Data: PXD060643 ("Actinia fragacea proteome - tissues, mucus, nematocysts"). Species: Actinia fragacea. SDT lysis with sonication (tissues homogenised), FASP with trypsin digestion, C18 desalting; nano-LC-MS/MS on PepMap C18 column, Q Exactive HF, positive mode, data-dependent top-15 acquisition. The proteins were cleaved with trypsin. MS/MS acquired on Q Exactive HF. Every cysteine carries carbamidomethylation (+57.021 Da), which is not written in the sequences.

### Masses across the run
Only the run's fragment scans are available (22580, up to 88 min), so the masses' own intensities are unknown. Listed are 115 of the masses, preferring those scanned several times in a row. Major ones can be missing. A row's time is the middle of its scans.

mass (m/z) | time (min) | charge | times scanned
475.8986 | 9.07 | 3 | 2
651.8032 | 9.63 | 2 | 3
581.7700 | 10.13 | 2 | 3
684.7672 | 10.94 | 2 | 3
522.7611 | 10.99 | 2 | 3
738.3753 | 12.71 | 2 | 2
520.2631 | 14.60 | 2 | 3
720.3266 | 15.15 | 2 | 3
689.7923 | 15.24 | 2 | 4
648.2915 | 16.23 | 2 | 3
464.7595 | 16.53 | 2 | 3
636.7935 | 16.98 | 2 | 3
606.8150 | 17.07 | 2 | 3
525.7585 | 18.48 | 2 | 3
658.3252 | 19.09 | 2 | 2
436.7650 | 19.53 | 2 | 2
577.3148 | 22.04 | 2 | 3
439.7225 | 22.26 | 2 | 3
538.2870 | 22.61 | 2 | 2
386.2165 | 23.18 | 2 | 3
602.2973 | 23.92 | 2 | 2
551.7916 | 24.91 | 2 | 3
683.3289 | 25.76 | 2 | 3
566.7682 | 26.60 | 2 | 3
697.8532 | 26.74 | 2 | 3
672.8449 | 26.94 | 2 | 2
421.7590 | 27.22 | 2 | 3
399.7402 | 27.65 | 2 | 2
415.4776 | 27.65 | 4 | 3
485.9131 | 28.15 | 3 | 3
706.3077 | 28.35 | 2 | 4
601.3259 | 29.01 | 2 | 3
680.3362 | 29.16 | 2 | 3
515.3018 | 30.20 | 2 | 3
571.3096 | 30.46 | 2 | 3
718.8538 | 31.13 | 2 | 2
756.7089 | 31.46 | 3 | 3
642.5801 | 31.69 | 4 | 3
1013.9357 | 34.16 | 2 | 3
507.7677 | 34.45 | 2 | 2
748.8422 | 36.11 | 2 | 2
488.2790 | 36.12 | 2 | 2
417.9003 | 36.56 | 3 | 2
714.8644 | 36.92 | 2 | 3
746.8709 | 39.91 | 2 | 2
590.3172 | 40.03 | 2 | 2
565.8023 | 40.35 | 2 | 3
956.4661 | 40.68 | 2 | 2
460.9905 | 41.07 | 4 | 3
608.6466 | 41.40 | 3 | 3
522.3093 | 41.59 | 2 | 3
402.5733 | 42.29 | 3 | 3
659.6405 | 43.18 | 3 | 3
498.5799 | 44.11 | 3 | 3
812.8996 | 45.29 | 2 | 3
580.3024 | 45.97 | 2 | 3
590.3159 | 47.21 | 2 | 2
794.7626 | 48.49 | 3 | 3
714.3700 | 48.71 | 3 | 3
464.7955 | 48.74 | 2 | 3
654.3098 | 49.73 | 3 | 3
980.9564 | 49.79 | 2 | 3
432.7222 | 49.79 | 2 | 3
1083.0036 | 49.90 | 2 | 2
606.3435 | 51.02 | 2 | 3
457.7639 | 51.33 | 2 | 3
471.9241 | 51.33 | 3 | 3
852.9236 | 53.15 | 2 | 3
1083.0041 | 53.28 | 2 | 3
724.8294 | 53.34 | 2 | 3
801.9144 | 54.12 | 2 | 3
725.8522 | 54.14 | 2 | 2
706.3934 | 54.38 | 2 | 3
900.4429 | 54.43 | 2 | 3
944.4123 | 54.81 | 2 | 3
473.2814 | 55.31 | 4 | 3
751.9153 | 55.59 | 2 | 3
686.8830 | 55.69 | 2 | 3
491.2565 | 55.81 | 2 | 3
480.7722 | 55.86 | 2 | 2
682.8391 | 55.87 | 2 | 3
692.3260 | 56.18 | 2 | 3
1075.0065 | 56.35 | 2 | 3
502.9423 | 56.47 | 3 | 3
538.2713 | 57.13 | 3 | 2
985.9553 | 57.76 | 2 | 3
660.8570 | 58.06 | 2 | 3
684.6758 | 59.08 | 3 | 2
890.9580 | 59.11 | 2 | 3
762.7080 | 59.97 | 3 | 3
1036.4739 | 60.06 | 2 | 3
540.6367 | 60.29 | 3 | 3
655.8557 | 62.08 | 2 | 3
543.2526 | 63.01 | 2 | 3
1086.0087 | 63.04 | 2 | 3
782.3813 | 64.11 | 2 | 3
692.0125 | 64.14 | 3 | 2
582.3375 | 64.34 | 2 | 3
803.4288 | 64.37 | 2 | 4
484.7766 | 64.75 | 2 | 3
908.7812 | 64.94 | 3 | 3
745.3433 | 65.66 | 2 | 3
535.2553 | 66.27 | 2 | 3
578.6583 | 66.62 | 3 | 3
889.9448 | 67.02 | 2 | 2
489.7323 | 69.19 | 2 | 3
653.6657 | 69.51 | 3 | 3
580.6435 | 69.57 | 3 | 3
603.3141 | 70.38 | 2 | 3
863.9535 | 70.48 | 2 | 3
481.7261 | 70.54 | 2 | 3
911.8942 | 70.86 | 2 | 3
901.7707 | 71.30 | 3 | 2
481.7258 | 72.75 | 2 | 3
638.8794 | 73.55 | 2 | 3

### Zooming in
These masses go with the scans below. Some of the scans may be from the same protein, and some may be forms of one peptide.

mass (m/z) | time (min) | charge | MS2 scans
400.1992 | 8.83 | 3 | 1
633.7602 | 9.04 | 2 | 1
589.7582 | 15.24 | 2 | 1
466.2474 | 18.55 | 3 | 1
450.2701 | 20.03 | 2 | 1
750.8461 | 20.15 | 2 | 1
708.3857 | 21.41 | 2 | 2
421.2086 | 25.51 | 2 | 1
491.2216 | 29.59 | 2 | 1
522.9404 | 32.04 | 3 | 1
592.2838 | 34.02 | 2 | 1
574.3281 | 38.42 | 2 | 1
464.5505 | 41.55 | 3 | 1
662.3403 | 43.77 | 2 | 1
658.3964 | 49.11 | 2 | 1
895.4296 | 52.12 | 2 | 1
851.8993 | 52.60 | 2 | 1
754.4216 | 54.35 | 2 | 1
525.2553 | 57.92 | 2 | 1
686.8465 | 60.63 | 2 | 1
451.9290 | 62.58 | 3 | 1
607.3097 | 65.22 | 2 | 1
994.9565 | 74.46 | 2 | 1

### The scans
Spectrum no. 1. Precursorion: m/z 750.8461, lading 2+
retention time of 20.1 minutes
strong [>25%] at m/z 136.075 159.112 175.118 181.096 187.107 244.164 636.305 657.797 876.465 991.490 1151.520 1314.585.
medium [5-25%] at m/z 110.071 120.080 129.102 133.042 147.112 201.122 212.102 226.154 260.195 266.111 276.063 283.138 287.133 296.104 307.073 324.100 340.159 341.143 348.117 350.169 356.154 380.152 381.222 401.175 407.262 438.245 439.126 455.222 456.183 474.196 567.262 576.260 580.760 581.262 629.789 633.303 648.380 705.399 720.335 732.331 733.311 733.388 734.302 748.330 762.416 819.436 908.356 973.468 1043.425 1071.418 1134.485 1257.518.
Fragment annotation: 147.112 y1+ +K, 244.164 y2+ +P, 381.222 y3+ +H, 438.245 y4+ +G, 648.380 y6+ +PL, 705.399 y7+ +G, 762.416 y8+ +G, 819.436 y9+ +G, 876.465 y10+ +G, 991.490 y11+ +D, 1151.520 y12+ +C, 576.260 y12++, 1314.585 y13+ +Y, 657.797 y13++, 187.107 b2+ +SV, 350.169 b3+ +Y, 1257.518 b13+, 129.102 y1-H2O+, 226.154 y2-H2O+, 1134.485 y12-NH3+, 567.262 y12-H2O++, 159.112 a2+, 212.102 int GGP, 276.063 int CD, 296.104 int YC-CO, 324.100 int YC, 439.126 int YCD, 110.071 H immonium, 133.042 C(cam) immonium, 136.075 Y immonium
Possible sequences:
  SVYCDGGGGPLGHPK: very high
Source protein: NADH dehydrogenase [ubiquinone] iron-sulfur protein 6, mitochondrial (LOC116296604, A0A6P8I700, Actinia tenebrosa)

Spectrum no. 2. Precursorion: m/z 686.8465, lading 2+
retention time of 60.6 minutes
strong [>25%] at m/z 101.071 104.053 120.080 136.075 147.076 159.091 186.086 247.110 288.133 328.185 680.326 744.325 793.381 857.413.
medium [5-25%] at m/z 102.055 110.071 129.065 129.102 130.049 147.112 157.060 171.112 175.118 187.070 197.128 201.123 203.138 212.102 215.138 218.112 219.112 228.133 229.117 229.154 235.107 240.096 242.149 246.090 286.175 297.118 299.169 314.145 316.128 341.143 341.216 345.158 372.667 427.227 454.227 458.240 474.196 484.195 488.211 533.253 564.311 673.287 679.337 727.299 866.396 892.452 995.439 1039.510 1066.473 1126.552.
Fragment annotation: none
Possible sequences: unassigned

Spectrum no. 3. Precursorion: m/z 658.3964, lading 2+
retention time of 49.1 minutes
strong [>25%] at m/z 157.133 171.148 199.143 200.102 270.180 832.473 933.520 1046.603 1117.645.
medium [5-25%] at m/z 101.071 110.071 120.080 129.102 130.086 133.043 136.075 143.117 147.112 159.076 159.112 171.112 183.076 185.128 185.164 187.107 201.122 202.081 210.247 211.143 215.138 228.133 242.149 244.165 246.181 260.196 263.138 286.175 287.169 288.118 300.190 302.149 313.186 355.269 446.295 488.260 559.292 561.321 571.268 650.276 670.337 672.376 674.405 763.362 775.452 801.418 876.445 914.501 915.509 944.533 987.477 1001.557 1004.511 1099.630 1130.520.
Fragment annotation: 147.112 y1+ +K, 246.181 y2+ +V, 446.295 y4+ +TV, 561.321 y5+ +D, 674.405 y6+ +I, 775.452 y7+ +T, 832.473 y8+ +G, 933.520 y9+ +T, 1046.603 y10+ +I, 1117.645 y11+ +A, 199.143 b2+ +VV, 270.180 b3+ +A, 129.102 y1-H2O+, 130.086 y1-NH3+, 915.509 y9-H2O+, 1099.630 y11-H2O+, 171.148 a2+, 143.117 int VA-CO, 157.133 int AI-CO, 159.076 int TG, 171.112 int VA, 185.128 int AI, 201.122 int TV, 215.138 int IT, 286.175 int AIT, 300.190 int TVV
Possible sequences:
  VVAITGTIDTVVK: very high
Source protein: Heterogeneous nuclear ribonucleoprotein K-like (LOC116294627, A0A6P8HZM3, Actinia tenebrosa)

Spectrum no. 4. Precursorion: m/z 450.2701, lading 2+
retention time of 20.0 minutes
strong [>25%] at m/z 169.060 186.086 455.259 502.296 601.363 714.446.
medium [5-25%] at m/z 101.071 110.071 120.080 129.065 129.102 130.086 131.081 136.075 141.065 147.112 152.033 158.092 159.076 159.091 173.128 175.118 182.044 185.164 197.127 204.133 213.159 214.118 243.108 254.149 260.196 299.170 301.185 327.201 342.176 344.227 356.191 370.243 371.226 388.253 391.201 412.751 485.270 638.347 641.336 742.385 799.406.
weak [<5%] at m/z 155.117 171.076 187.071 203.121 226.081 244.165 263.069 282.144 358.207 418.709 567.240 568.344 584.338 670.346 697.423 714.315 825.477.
Fragment annotation: 147.112 y1+ +K, 260.196 y2+ +I, 388.253 y3+ +Q, 502.296 y4+ +N, 601.363 y5+ +V, 301.185 y5++, 714.446 y6+ +I, 186.086 b2+ +QG, 299.170 b3+ +I, 129.102 y1-H2O+, 130.086 y1-NH3+, 370.243 y3-H2O+, 371.226 y3-NH3+, 485.270 y4-NH3+, 584.338 y5-NH3+, 697.423 y6-NH3+, 169.060 b2-NH3+, 282.144 b3-NH3+, 101.071 a1+, 158.092 a2+, 185.164 int IV-CO, 213.159 int IV, 214.118 int VN, 243.108 int NQ, 327.201 int IVN, 342.176 int VNQ, 356.191 int NQI, 455.259 int IVNQ
Possible sequences:
  QGIVNQIK: high
  GQIVNQIK: very low
Two adjacent residues could be the other way round.
Source protein: Uncharacterized protein LOC116289200 (LOC116289200, A0A6P8HH91, Actinia tenebrosa)

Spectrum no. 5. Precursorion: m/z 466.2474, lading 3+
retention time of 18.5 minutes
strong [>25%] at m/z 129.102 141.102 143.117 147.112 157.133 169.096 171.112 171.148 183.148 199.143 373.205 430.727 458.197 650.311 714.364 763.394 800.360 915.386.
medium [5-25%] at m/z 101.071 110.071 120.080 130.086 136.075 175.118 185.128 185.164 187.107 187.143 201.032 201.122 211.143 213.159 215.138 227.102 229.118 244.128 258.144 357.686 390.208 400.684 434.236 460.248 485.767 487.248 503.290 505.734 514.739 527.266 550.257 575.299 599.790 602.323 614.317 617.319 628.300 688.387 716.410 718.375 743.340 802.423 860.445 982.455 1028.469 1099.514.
Fragment annotation: 175.118 y1+ +R, 390.208 y3+ +SQ, 527.266 y4+ +H, 743.340 y6+ +SE, 800.360 y7+ +G, 400.684 y7++, 915.386 y8+ +D, 458.197 y8++, 1028.469 y9+ +I, 514.739 y9++, 1099.514 y10+ +A, 550.257 y10++, 599.790 y11++ +V, 199.143 b2+ +VV, 505.734 y9-H2O++, 171.148 a2+, 101.071 Q immonium, 110.071 H immonium
Possible sequences:
  VVVAIDGSEHSQR: high
Source protein: Uncharacterized protein LOC116289179 (LOC116289179, A0A6P8H6A1, Actinia tenebrosa)

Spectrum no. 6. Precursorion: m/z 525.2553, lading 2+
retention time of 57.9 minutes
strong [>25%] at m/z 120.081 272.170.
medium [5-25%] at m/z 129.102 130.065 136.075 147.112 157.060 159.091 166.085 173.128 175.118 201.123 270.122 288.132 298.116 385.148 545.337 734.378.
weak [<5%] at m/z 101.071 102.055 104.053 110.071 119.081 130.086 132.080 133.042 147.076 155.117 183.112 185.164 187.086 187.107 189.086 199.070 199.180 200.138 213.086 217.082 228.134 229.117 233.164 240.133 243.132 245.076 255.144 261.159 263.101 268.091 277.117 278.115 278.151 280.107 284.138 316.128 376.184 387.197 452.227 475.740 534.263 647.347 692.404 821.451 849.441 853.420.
Fragment annotation: 175.118 y1+ +R, 272.170 y2+ +P, 387.197 y3+ +D, 534.263 y4+ +F, 647.347 y5+ +I, 734.378 y6+ +S, 316.128 b2+ +EW, 255.144 y2-NH3+, 298.116 b2-H2O+, 385.148 b3-H2O+, 102.055 a1+, 288.132 a2+, 173.128 int SI-CO, 183.112 int SI-H2O, 201.123 int SI, 213.086 int DP, 233.164 int IF-CO, 261.159 int IF, 263.101 int FD, 376.184 int IFD, 120.081 F immonium, 159.091 W immonium
Possible sequences:
  EWSIFDPR: very high
Source protein: NADH dehydrogenase [ubiquinone] 1 alpha subcomplex subunit 9, mitochondrial (LOC116308660, A0A6P8JF47, Actinia tenebrosa)

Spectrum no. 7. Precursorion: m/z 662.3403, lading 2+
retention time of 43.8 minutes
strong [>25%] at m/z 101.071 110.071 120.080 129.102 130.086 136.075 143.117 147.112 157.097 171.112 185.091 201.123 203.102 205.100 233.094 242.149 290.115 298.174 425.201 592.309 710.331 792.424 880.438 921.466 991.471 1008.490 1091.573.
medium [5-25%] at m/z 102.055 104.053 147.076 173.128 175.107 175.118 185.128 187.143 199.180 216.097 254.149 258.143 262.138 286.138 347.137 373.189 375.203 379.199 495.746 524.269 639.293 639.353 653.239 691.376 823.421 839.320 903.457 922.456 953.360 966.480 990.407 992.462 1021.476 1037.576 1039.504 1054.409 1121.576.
Fragment annotation: 147.112 y1+ +K, 262.138 y2+ +D, 425.201 y3+ +Y, 524.269 y4+ +V, 639.293 y5+ +D, 710.331 y6+ +A, 823.421 y7+ +I, 880.438 y8+ +G, 1008.490 y9+ +Q, 1121.576 y10+ +I, 203.102 b2+ +TT, 129.102 y1-H2O+, 130.086 y1-NH3+, 991.471 y9-NH3+, 495.746 y9-H2O++, 185.091 b2-H2O+, 298.174 b3-H2O+, 175.107 a2+, 242.149 int GIA, 286.138 int ADV, 101.071 Q immonium, 136.075 Y immonium
Possible sequences:
  TTIQGIADVYDK: very high
Source protein: Eukaryotic translation initiation factor 1-like (LOC116301797, A0A6P8IJ77, Actinia tenebrosa)

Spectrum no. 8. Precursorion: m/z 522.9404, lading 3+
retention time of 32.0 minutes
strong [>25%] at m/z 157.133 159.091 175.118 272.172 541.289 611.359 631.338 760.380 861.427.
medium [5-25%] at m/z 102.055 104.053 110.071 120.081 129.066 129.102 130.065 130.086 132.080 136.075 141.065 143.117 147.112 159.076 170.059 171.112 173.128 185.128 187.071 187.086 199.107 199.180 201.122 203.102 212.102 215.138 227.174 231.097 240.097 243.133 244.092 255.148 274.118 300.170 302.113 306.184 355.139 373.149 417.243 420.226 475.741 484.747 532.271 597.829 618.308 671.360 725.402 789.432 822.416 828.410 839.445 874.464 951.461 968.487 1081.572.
Fragment annotation: 175.118 y1+ +R, 272.172 y2+ +P, 611.359 y5+ +PNK, 306.184 y5++, 725.402 y6+ +N, 839.445 y7+ +N, 420.226 y7++, 968.487 y8+ +E, 484.747 y8++, 1081.572 y9+ +I, 541.289 y9++, 597.829 y10++ +L, 187.071 b2+ +AD, 373.149 b3+ +W, 822.416 y7-NH3+, 951.461 y8-NH3+, 475.741 y8-H2O++, 355.139 b3-H2O+, 159.076 a2+, 102.055 E immonium, 159.091 W immonium
Possible sequences:
  ADWLIENNPNKPR: very high
Source protein: Nucleoside diphosphate kinase homolog 5 (LOC116294141, A0A6P8HPL5, Actinia tenebrosa)

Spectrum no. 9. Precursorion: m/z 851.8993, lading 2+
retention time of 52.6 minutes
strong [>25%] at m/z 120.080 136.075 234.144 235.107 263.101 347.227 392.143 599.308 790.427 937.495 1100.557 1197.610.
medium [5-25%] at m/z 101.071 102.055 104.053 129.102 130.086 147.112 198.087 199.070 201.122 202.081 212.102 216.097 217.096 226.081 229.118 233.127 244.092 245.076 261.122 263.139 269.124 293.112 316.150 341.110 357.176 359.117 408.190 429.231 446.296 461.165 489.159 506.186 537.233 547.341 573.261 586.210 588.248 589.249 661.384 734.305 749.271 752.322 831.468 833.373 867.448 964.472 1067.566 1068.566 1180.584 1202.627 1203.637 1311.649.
Fragment annotation: 147.112 y1+ +K, 234.144 y2+ +S, 347.227 y3+ +I, 446.296 y4+ +V, 547.341 y5+ +T, 661.384 y6+ +N, 790.427 y7+ +E, 937.495 y8+ +F, 1100.557 y9+ +Y, 1197.610 y10+ +P, 599.308 y10++, 1311.649 y11+ +N, 263.101 b2+ +FD, 392.143 b3+ +E, 506.186 b4+ +N, 129.102 y1-H2O+, 130.086 y1-NH3+, 1180.584 y10-NH3+, 489.159 b4-NH3+, 586.210 b5-NH3+, 749.271 b6-NH3+, 235.107 a2+, 198.087 int NT-H2O, 201.122 int TV, 212.102 int NP, 216.097 int NT, 226.081 int EN-H2O, 233.127 int PY-CO, 244.092 int EN, 245.076 int DE, 261.122 int PY, 341.110 int DEN-H2O, 359.117 int DEN, 408.190 int PYF, 537.233 int PYFE, 752.322 int PYFENT, 102.055 E immonium, 120.080 F immonium, 136.075 Y immonium
Possible sequences:
  FDENPYFENTVISK: very high
Source protein: Protein SET-like (LOC116305525, A0A6P8IW64, Actinia tenebrosa)

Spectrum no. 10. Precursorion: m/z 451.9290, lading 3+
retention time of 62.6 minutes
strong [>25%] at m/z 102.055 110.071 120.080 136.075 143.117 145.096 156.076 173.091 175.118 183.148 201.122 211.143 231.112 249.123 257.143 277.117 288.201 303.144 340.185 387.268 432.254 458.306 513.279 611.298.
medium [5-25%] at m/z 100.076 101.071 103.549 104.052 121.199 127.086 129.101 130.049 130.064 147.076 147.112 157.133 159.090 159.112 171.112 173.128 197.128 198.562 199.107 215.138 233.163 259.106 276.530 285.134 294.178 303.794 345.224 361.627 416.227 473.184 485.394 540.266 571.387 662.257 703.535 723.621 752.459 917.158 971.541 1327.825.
Fragment annotation: 175.118 y1+ +R, 288.201 y2+ +L, 387.268 y3+ +V, 458.306 y4+ +A, 571.387 y5+ +I, 971.541 y9+, 173.091 b2+ +AT, 145.096 a2+, 102.055 E immonium
Possible sequences:
  ATPLEAEAIAVLR: very high
Source protein: NADH dehydrogenase [ubiquinone] 1 alpha subcomplex subunit 9, mitochondrial (LOC116308660, A0A6P8JF47, Actinia tenebrosa)

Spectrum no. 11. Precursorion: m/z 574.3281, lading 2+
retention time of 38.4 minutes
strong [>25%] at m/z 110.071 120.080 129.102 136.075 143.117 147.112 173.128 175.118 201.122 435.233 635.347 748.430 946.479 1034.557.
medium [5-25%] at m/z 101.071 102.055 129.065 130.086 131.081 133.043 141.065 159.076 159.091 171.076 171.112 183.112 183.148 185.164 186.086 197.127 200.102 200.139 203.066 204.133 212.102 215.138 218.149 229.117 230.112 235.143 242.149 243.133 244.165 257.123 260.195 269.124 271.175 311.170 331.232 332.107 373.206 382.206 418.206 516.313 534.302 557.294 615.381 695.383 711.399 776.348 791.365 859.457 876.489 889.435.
Fragment annotation: 175.118 y1+ +R, 435.233 y3+ +PY, 534.302 y4+ +V, 635.347 y5+ +T, 748.430 y6+ +L, 876.489 y7+ +Q, 1034.557 y9+ +GT, 171.112 b2+ +IG, 418.206 y3-NH3+, 859.457 y7-NH3+, 382.206 b4-H2O+, 143.117 a2+, 244.165 a3+, 101.071 Q immonium, 136.075 Y immonium
Possible sequences:
  IGTQLTVPYR: very high
Source protein: NADH dehydrogenase [ubiquinone] 1 alpha subcomplex subunit 9, mitochondrial (LOC116308660, A0A6P8JF47, Actinia tenebrosa)

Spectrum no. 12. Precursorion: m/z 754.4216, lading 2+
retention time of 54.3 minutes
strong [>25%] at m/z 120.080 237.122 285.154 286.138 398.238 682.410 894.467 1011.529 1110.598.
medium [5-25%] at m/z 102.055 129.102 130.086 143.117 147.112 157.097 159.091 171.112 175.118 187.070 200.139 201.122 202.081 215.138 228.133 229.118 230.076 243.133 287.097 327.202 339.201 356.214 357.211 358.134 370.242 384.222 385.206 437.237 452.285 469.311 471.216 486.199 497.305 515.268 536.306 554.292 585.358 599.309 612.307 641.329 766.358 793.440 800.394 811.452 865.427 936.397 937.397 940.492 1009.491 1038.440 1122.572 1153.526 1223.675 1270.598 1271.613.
Fragment annotation: 147.112 y1+ +K, 585.358 y5+, 682.410 y6+ +P, 811.452 y7+ +E, 940.492 y8+ +E, 1011.529 y9+ +A, 1110.598 y10+ +V, 1223.675 y11+ +L, 171.112 b2+ +GI, 285.154 b3+ +N, 398.238 b4+ +L, 497.305 b5+ +V, 129.102 y1-H2O+, 130.086 y1-NH3+, 357.211 y3-H2O+, 793.440 y7-H2O+, 143.117 a2+, 370.242 a4+, 469.311 a5+, 327.202 int NLV, 437.237 int EPPI, 536.306 int PPIEV, 102.055 E immonium
Possible sequences:
  GINLVAEEPPIEVK: very high
Source protein: NADH dehydrogenase [ubiquinone] iron-sulfur protein 6, mitochondrial (LOC116296604, A0A6P8I700, Actinia tenebrosa)

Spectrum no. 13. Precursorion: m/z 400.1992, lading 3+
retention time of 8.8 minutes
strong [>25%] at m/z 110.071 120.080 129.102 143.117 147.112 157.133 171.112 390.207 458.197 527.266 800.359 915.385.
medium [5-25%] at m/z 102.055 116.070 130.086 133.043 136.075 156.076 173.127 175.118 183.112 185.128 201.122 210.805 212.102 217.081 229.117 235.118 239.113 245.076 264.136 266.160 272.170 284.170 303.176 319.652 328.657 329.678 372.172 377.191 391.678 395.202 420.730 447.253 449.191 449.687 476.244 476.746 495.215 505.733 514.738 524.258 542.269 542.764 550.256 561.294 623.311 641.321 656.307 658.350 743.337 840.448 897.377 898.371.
Relative to scan 5, the neutral mass is about 198.14 Da lighter. Shared peaks include that scan's y3+, y4+, y6+, y7+, y8+, y8++, y9++ and y10++.
Fragment annotation: 175.118 y1+ +R, 303.176 y2+ +Q, 390.207 y3+ +S, 527.266 y4+ +H, 264.136 y4++, 656.307 y5+ +E, 328.657 y5++, 743.337 y6+ +S, 372.172 y6++, 800.359 y7+ +G, 915.385 y8+ +D, 458.197 y8++, 514.738 y9++ +I, 550.256 y10++ +A, 171.112 b2+ +VA, 319.652 y5-H2O++, 391.678 y7-H2O++, 897.377 y8-H2O+, 449.191 y8-H2O++, 449.687 y8-NH3++, 505.733 y9-H2O++, 143.117 a2+, 157.133 int AI-CO, 185.128 int AI, 201.122 int ID-CO, 217.081 int SE, 229.117 int ID, 102.055 E immonium, 110.071 H immonium
Possible sequences:
  VAIDGSEHSQR: very high
Source protein: Uncharacterized protein LOC116289179 (LOC116289179, A0A6P8H6A1, Actinia tenebrosa)

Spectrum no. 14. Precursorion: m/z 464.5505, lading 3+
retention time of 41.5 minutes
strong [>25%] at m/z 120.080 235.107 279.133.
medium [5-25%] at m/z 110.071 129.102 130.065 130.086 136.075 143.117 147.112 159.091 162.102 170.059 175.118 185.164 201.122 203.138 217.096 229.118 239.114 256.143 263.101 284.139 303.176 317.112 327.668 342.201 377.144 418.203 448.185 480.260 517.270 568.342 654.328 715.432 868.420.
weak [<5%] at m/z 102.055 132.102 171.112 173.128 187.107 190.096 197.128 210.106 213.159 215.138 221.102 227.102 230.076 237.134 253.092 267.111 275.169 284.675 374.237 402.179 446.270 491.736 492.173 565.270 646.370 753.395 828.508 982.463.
Fragment annotation: 175.118 y1+ +R, 303.176 y3+ +GA, 418.203 y4+ +D, 517.270 y5+ +V, 654.328 y6+ +H, 327.668 y6++, 753.395 y7+ +V, 868.420 y8+ +D, 982.463 y9+ +N, 491.736 y9++, 565.270 y10++ +F, 263.101 b2+ +FD, 235.107 a2+, 230.076 int ND, 237.134 int VH, 377.144 int DFN, 492.173 int DFND, 110.071 H immonium, 120.080 F immonium
Possible sequences:
  FDFNDVHVDGAR: very high
Source protein: NADH dehydrogenase [ubiquinone] 1 alpha subcomplex subunit 9, mitochondrial (LOC116308660, A0A6P8JF47, Actinia tenebrosa)

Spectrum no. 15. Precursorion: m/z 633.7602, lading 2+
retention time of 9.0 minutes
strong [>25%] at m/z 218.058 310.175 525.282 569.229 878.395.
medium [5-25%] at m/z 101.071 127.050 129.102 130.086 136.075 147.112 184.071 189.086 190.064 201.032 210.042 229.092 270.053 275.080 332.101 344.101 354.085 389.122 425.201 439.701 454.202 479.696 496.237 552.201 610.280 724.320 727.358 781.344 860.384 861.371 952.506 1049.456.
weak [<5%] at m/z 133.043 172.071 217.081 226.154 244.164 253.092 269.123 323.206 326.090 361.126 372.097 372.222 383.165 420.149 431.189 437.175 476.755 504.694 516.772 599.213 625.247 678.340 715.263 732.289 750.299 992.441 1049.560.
Fragment annotation: 147.112 y1+ +K, 310.175 y2+ +Y, 425.201 y3+ +D, 496.237 y4+ +A, 610.280 y5+ +N, 724.320 y6+ +N, 781.344 y7+ +G, 878.395 y8+ +P, 439.701 y8++, 992.441 y9+ +N, 1049.456 y10+ +G, 218.058 b2+ +GC, 275.080 b3+ +G, 389.122 b4+ +N, 129.102 y1-H2O+, 130.086 y1-NH3+, 860.384 y8-H2O+, 861.371 y8-NH3+, 431.189 y8-NH3++, 372.097 b4-NH3+, 190.064 a2+, 361.126 a4+, 625.247 prec-NH3++, 172.071 int GN, 229.092 int NN, 269.123 int GNP, 332.101 int CGN, 383.165 int NPGN, 454.202 int PGNNA, 569.229 int PGNNAD, 133.043 C(cam) immonium, 136.075 Y immonium
Possible sequences:
  GCGNPGNNADYK: very high
Source protein: Hemicentin-1-like (LOC116296164, A0A6P8I5H0, Actinia tenebrosa)

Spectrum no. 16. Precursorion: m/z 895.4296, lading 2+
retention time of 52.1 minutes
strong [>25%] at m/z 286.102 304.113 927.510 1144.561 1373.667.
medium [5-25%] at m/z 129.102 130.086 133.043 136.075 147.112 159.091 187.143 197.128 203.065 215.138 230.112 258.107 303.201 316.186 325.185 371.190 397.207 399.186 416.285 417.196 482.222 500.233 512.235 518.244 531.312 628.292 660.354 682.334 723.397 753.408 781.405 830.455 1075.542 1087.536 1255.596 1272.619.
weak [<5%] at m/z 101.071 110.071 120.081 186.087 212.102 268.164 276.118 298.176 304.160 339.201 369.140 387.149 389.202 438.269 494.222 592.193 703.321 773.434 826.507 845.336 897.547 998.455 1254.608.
Fragment annotation: 147.112 y1+ +K, 303.201 y3+ +GV, 416.285 y4+ +L, 531.312 y5+ +D, 660.354 y6+ +E, 773.434 y7+ +L, 830.455 y8+ +G, 927.510 y9+ +P, 1087.536 y10+ +C, 1144.561 y11+ +G, 1272.619 y12+ +Q, 1373.667 y13+ +T, 203.065 b2+ +SD, 304.113 b3+ +T, 417.196 b4+ +L, 518.244 b5+ +T, 703.321 b7+ +QG, 129.102 y1-H2O+, 130.086 y1-NH3+, 1254.608 y12-H2O+, 1255.596 y12-NH3+, 286.102 b3-H2O+, 399.186 b4-H2O+, 500.233 b5-H2O+, 628.292 b6-H2O+, 845.336 b8-H2O+, 276.118 a3+, 389.202 a4+, 186.087 int QG, 187.143 int TL-CO, 197.128 int TL-H2O, 212.102 int TQ-H2O, 215.138 int TL, 230.112 int TQ, 268.164 int PGL, 298.176 int TLT-H2O, 316.186 int TLT, 397.207 int PGLE, 512.235 int PGLED, 101.071 Q immonium, 133.043 C(cam) immonium
Possible sequences:
  SDTLTQGCPGLEDLGVK: high
Source protein: NADH dehydrogenase [ubiquinone] 1 alpha subcomplex subunit 9, mitochondrial (LOC116308660, A0A6P8JF47, Actinia tenebrosa)

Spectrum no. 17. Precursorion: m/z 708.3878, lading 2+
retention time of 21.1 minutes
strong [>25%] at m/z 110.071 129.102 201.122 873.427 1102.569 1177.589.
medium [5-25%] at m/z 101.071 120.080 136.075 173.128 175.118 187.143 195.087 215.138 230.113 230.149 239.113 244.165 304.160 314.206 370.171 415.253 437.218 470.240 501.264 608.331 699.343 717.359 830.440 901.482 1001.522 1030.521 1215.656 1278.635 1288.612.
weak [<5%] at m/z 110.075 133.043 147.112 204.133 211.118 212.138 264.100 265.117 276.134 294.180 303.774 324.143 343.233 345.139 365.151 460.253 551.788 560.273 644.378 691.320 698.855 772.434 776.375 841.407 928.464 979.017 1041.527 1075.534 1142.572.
Fragment annotation: 175.118 y1+ +R, 304.160 y2+ +E, 776.375 y6+, 873.427 y7+ +P, 437.218 y7++, 1001.522 y8+ +K, 501.264 y8++, 1102.569 y9+ +T, 551.788 y9++, 1215.656 y10+ +I, 608.331 y10++, 201.122 b2+ +TV, 314.206 b3+ +I, 415.253 b4+ +T, 173.128 a2+, 187.143 int IT-CO, 212.138 int TK-H2O, 215.138 int IT, 230.149 int TK, 343.233 int ITK
Possible sequences:
  TVITKPLTEEER: very high
Source protein: SAP domain-containing ribonucleoprotein-like (LOC116306151, A0A6P8IY28, Actinia tenebrosa)

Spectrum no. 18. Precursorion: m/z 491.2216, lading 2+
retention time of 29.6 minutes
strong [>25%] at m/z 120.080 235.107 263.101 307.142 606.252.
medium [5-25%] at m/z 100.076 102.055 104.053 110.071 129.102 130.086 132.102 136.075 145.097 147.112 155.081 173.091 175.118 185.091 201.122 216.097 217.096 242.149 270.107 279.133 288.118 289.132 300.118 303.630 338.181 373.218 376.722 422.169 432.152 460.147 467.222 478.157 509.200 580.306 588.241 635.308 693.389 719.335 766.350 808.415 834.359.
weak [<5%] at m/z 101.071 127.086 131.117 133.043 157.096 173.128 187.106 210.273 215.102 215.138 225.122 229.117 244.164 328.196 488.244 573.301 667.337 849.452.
Fragment annotation: 147.112 y1+ +K, 307.142 y2+ +C, 422.169 y3+ +D, 509.200 y4+ +S, 606.252 y5+ +P, 303.630 y5++, 719.335 y6+ +I, 834.359 y7+ +D, 263.101 b2+ +FD, 129.102 y1-H2O+, 130.086 y1-NH3+, 289.132 y2-H2O+, 588.241 y5-H2O+, 235.107 a2+, 157.096 int PS-CO, 185.091 int PS, 201.122 int DI-CO, 229.117 int DI, 300.118 int PSD, 460.147 int PSDC, 120.080 F immonium, 133.043 C(cam) immonium
Possible sequences:
  FDIPSDCK: very high
Source protein: Uncharacterized protein LOC116296513 (LOC116296513, A0A6P8HYD3, Actinia tenebrosa)

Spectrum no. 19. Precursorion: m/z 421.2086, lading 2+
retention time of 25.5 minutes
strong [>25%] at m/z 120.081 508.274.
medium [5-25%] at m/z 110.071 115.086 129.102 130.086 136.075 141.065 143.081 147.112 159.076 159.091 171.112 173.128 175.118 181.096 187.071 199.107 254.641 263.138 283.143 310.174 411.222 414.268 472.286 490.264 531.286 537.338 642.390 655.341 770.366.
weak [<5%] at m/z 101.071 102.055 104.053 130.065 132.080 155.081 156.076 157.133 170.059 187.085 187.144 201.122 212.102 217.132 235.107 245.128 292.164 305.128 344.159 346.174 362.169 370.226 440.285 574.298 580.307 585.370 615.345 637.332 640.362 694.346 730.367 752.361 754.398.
Fragment annotation: 147.112 y1+ +K, 310.174 y2+ +Y, 411.222 y3+ +T, 508.274 y4+ +P, 254.641 y4++, 655.341 y5+ +F, 770.366 y6+ +D, 187.071 b2+ +AD, 129.102 y1-H2O+, 130.086 y1-NH3+, 292.164 y2-H2O+, 490.264 y4-H2O+, 637.332 y5-H2O+, 752.361 y6-H2O+, 159.076 a2+, 171.112 int PT-CO, 181.096 int PT-H2O, 199.107 int PT, 217.132 int FP-CO, 245.128 int FP, 344.159 int PTY-H2O, 346.174 int FPT, 362.169 int PTY, 120.081 F immonium, 136.075 Y immonium
Possible sequences:
  ADFPTYK: very high
Source protein: Cathepsin B-like (LOC116293307, A0A6P8HVF3, Actinia tenebrosa)

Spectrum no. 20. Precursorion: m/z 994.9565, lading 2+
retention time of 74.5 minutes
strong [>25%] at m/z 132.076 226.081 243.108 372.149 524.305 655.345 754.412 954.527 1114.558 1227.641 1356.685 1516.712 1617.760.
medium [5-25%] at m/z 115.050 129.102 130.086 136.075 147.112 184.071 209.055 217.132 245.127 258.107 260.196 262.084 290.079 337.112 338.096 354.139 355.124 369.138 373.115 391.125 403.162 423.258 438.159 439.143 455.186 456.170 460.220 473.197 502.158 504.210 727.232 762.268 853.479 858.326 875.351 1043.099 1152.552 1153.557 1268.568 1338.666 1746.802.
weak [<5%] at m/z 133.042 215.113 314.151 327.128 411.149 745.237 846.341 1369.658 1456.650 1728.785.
Fragment annotation: none
Possible sequences: none found

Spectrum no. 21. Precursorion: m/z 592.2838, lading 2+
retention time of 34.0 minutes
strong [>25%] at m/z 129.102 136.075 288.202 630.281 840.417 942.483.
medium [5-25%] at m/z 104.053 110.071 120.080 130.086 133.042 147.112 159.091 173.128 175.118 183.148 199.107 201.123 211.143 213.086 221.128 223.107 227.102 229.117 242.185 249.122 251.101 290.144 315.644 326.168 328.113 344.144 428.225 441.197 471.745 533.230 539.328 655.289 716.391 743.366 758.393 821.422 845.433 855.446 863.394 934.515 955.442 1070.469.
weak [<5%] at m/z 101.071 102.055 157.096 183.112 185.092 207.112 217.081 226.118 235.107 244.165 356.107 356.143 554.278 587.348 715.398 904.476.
Fragment annotation: 175.118 y1+ +R, 290.144 y2+ +D, 533.230 y5+ +GAD, 630.281 y6+ +P, 315.644 y6++, 743.366 y7+ +L, 840.417 y8+ +P, 955.442 y9+ +D, 1070.469 y10+ +D, 229.117 b2+ +ID, 344.144 b3+ +D, 441.197 b4+ +P, 554.278 b5+ +L, 201.123 a2+, 226.118 int PGA, 326.168 int DPL, 328.113 int DDP
Possible sequences:
  IDDPLPGADDR: very high
Source protein: Heterogeneous nuclear ribonucleoprotein K-like (LOC116294627, A0A6P8HZM3, Actinia tenebrosa)

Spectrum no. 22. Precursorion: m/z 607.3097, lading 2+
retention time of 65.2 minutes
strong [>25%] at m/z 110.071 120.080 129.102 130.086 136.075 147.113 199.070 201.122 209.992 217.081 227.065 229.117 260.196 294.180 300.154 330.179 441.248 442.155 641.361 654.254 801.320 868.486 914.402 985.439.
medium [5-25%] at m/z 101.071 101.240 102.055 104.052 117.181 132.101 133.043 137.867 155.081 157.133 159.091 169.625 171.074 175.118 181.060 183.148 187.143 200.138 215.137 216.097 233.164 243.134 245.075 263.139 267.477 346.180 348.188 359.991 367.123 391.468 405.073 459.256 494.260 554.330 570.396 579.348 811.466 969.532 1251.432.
Fragment annotation: 147.113 y1+ +K, 294.180 y2+ +F, 441.248 y3+ +F, 554.330 y4+ +L, 641.361 y5+ +S, 811.466 y7+ +GL, 868.486 y8+ +G, 969.532 y9+ +T, 245.075 b2+ +ED, 129.102 y1-H2O+, 130.086 y1-NH3+, 227.065 b2-H2O+, 442.155 b5-H2O+, 102.055 a1+, 217.081 a2+, 216.097 int TGG, 330.179 int SLF-H2O, 348.188 int SLF, 120.080 F immonium
Possible sequences:
  EDTGGLSLFFK: very high
Source protein: Hemicentin-1-like (LOC116296164, A0A6P8I5H0, Actinia tenebrosa)

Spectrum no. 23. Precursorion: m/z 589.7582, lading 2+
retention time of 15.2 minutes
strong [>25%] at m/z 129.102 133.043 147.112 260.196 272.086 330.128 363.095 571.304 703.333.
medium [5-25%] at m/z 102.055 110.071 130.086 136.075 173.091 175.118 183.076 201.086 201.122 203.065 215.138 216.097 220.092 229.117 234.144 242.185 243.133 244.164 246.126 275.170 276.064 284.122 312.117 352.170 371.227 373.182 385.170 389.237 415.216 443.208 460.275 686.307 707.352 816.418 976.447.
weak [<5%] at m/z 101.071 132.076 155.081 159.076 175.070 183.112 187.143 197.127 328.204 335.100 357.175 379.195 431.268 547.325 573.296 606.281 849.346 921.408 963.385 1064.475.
Fragment annotation: 175.118 y1+ +R, 606.281 y5+, 703.333 y6+ +P, 352.170 y6++, 816.418 y7+ +L, 976.447 y8+ +C, 203.065 b2+ +SD, 363.095 b3+ +C, 686.307 y6-NH3+, 175.070 a2+, 335.100 a3+, 102.055 E immonium, 133.043 C(cam) immonium
Possible sequences:
  SDCLPNSTER: very high
Source protein: Heterogeneous nuclear ribonucleoprotein K-like (LOC116294627, A0A6P8HZM3, Actinia tenebrosa)

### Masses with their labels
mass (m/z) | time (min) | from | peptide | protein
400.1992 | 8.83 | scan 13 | VAIDGSEHSQR | Uncharacterized protein LOC116289179 (A0A6P8H6A1)
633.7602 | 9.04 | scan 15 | GCGNPGNNADYK | Hemicentin-1-like (A0A6P8I5H0)
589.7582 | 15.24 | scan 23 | SDCLPNSTER | Heterogeneous nuclear ribonucleoprotein K-like (A0A6P8HZM3)
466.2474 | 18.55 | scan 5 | VVVAIDGSEHSQR | Uncharacterized protein LOC116289179 (A0A6P8H6A1)
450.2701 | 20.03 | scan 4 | QGIVNQIK | Uncharacterized protein LOC116289200 (A0A6P8HH91)
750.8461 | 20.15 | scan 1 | SVYCDGGGGPLGHPK | NADH dehydrogenase [ubiquinone] iron-sulfur protein 6, mitochondrial (A0A6P8I700)
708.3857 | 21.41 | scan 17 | TVITKPLTEEER | SAP domain-containing ribonucleoprotein-like (A0A6P8IY28)
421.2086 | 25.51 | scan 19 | ADFPTYK | Cathepsin B-like (A0A6P8HVF3)
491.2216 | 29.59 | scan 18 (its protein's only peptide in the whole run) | FDIPSDCK | Uncharacterized protein LOC116296513 (A0A6P8HYD3) (rests on one peptide)
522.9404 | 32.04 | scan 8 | ADWLIENNPNKPR | Nucleoside diphosphate kinase homolog 5 (A0A6P8HPL5)
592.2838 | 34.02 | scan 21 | IDDPLPGADDR | Heterogeneous nuclear ribonucleoprotein K-like (A0A6P8HZM3)
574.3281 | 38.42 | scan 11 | IGTQLTVPYR | NADH dehydrogenase [ubiquinone] 1 alpha subcomplex subunit 9, mitochondrial (A0A6P8JF47)
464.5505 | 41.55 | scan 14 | FDFNDVHVDGAR | NADH dehydrogenase [ubiquinone] 1 alpha subcomplex subunit 9, mitochondrial (A0A6P8JF47)
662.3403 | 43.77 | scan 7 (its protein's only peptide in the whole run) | TTIQGIADVYDK | Eukaryotic translation initiation factor 1-like (A0A6P8IJ77) (rests on one peptide)
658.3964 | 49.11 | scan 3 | VVAITGTIDTVVK | Heterogeneous nuclear ribonucleoprotein K-like (A0A6P8HZM3)
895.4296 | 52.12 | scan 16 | SDTLTQGCPGLEDLGVK | NADH dehydrogenase [ubiquinone] 1 alpha subcomplex subunit 9, mitochondrial (A0A6P8JF47)
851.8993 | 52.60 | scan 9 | FDENPYFENTVISK | Protein SET-like (A0A6P8IW64)
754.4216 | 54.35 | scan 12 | GINLVAEEPPIEVK | NADH dehydrogenase [ubiquinone] iron-sulfur protein 6, mitochondrial (A0A6P8I700)
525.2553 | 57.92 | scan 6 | EWSIFDPR | NADH dehydrogenase [ubiquinone] 1 alpha subcomplex subunit 9, mitochondrial (A0A6P8JF47)
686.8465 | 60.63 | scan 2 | unlabelled | -
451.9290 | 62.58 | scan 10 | ATPLEAEAIAVLR | NADH dehydrogenase [ubiquinone] 1 alpha subcomplex subunit 9, mitochondrial (A0A6P8JF47)
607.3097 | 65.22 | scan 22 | EDTGGLSLFFK | Hemicentin-1-like (A0A6P8I5H0)
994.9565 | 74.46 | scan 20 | unlabelled | -

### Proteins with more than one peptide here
- Scans 1 and 12: 2 peptides of NADH dehydrogenase [ubiquinone] iron-sulfur protein 6, mitochondrial (LOC116296604, A0A6P8I700, Actinia tenebrosa). These scans cover residues 65-78 and 81-95 of its 122 residues.
- Scans 3, 21 and 23: 3 peptides of Heterogeneous nuclear ribonucleoprotein K-like (LOC116294627, A0A6P8HZM3, Actinia tenebrosa). These scans cover residues 176-198 and 363-373 of its 403 residues.
- Scans 5 and 13: 2 peptides of Uncharacterized protein LOC116289179 (LOC116289179, A0A6P8H6A1, Actinia tenebrosa). These scans cover residues 12-24 of its 165 residues.
- Scans 6, 10, 11, 14 and 16: 5 peptides of NADH dehydrogenase [ubiquinone] 1 alpha subcomplex subunit 9, mitochondrial (LOC116308660, A0A6P8JF47, Actinia tenebrosa). These scans cover residues 68-77, 131-142, 299-306 and 318-347 of its 372 residues.
- Scans 15 and 22: 2 peptides of Hemicentin-1-like (LOC116296164, A0A6P8I5H0, Actinia tenebrosa). These scans cover residues 537-548 and 552-562 of its 894 residues.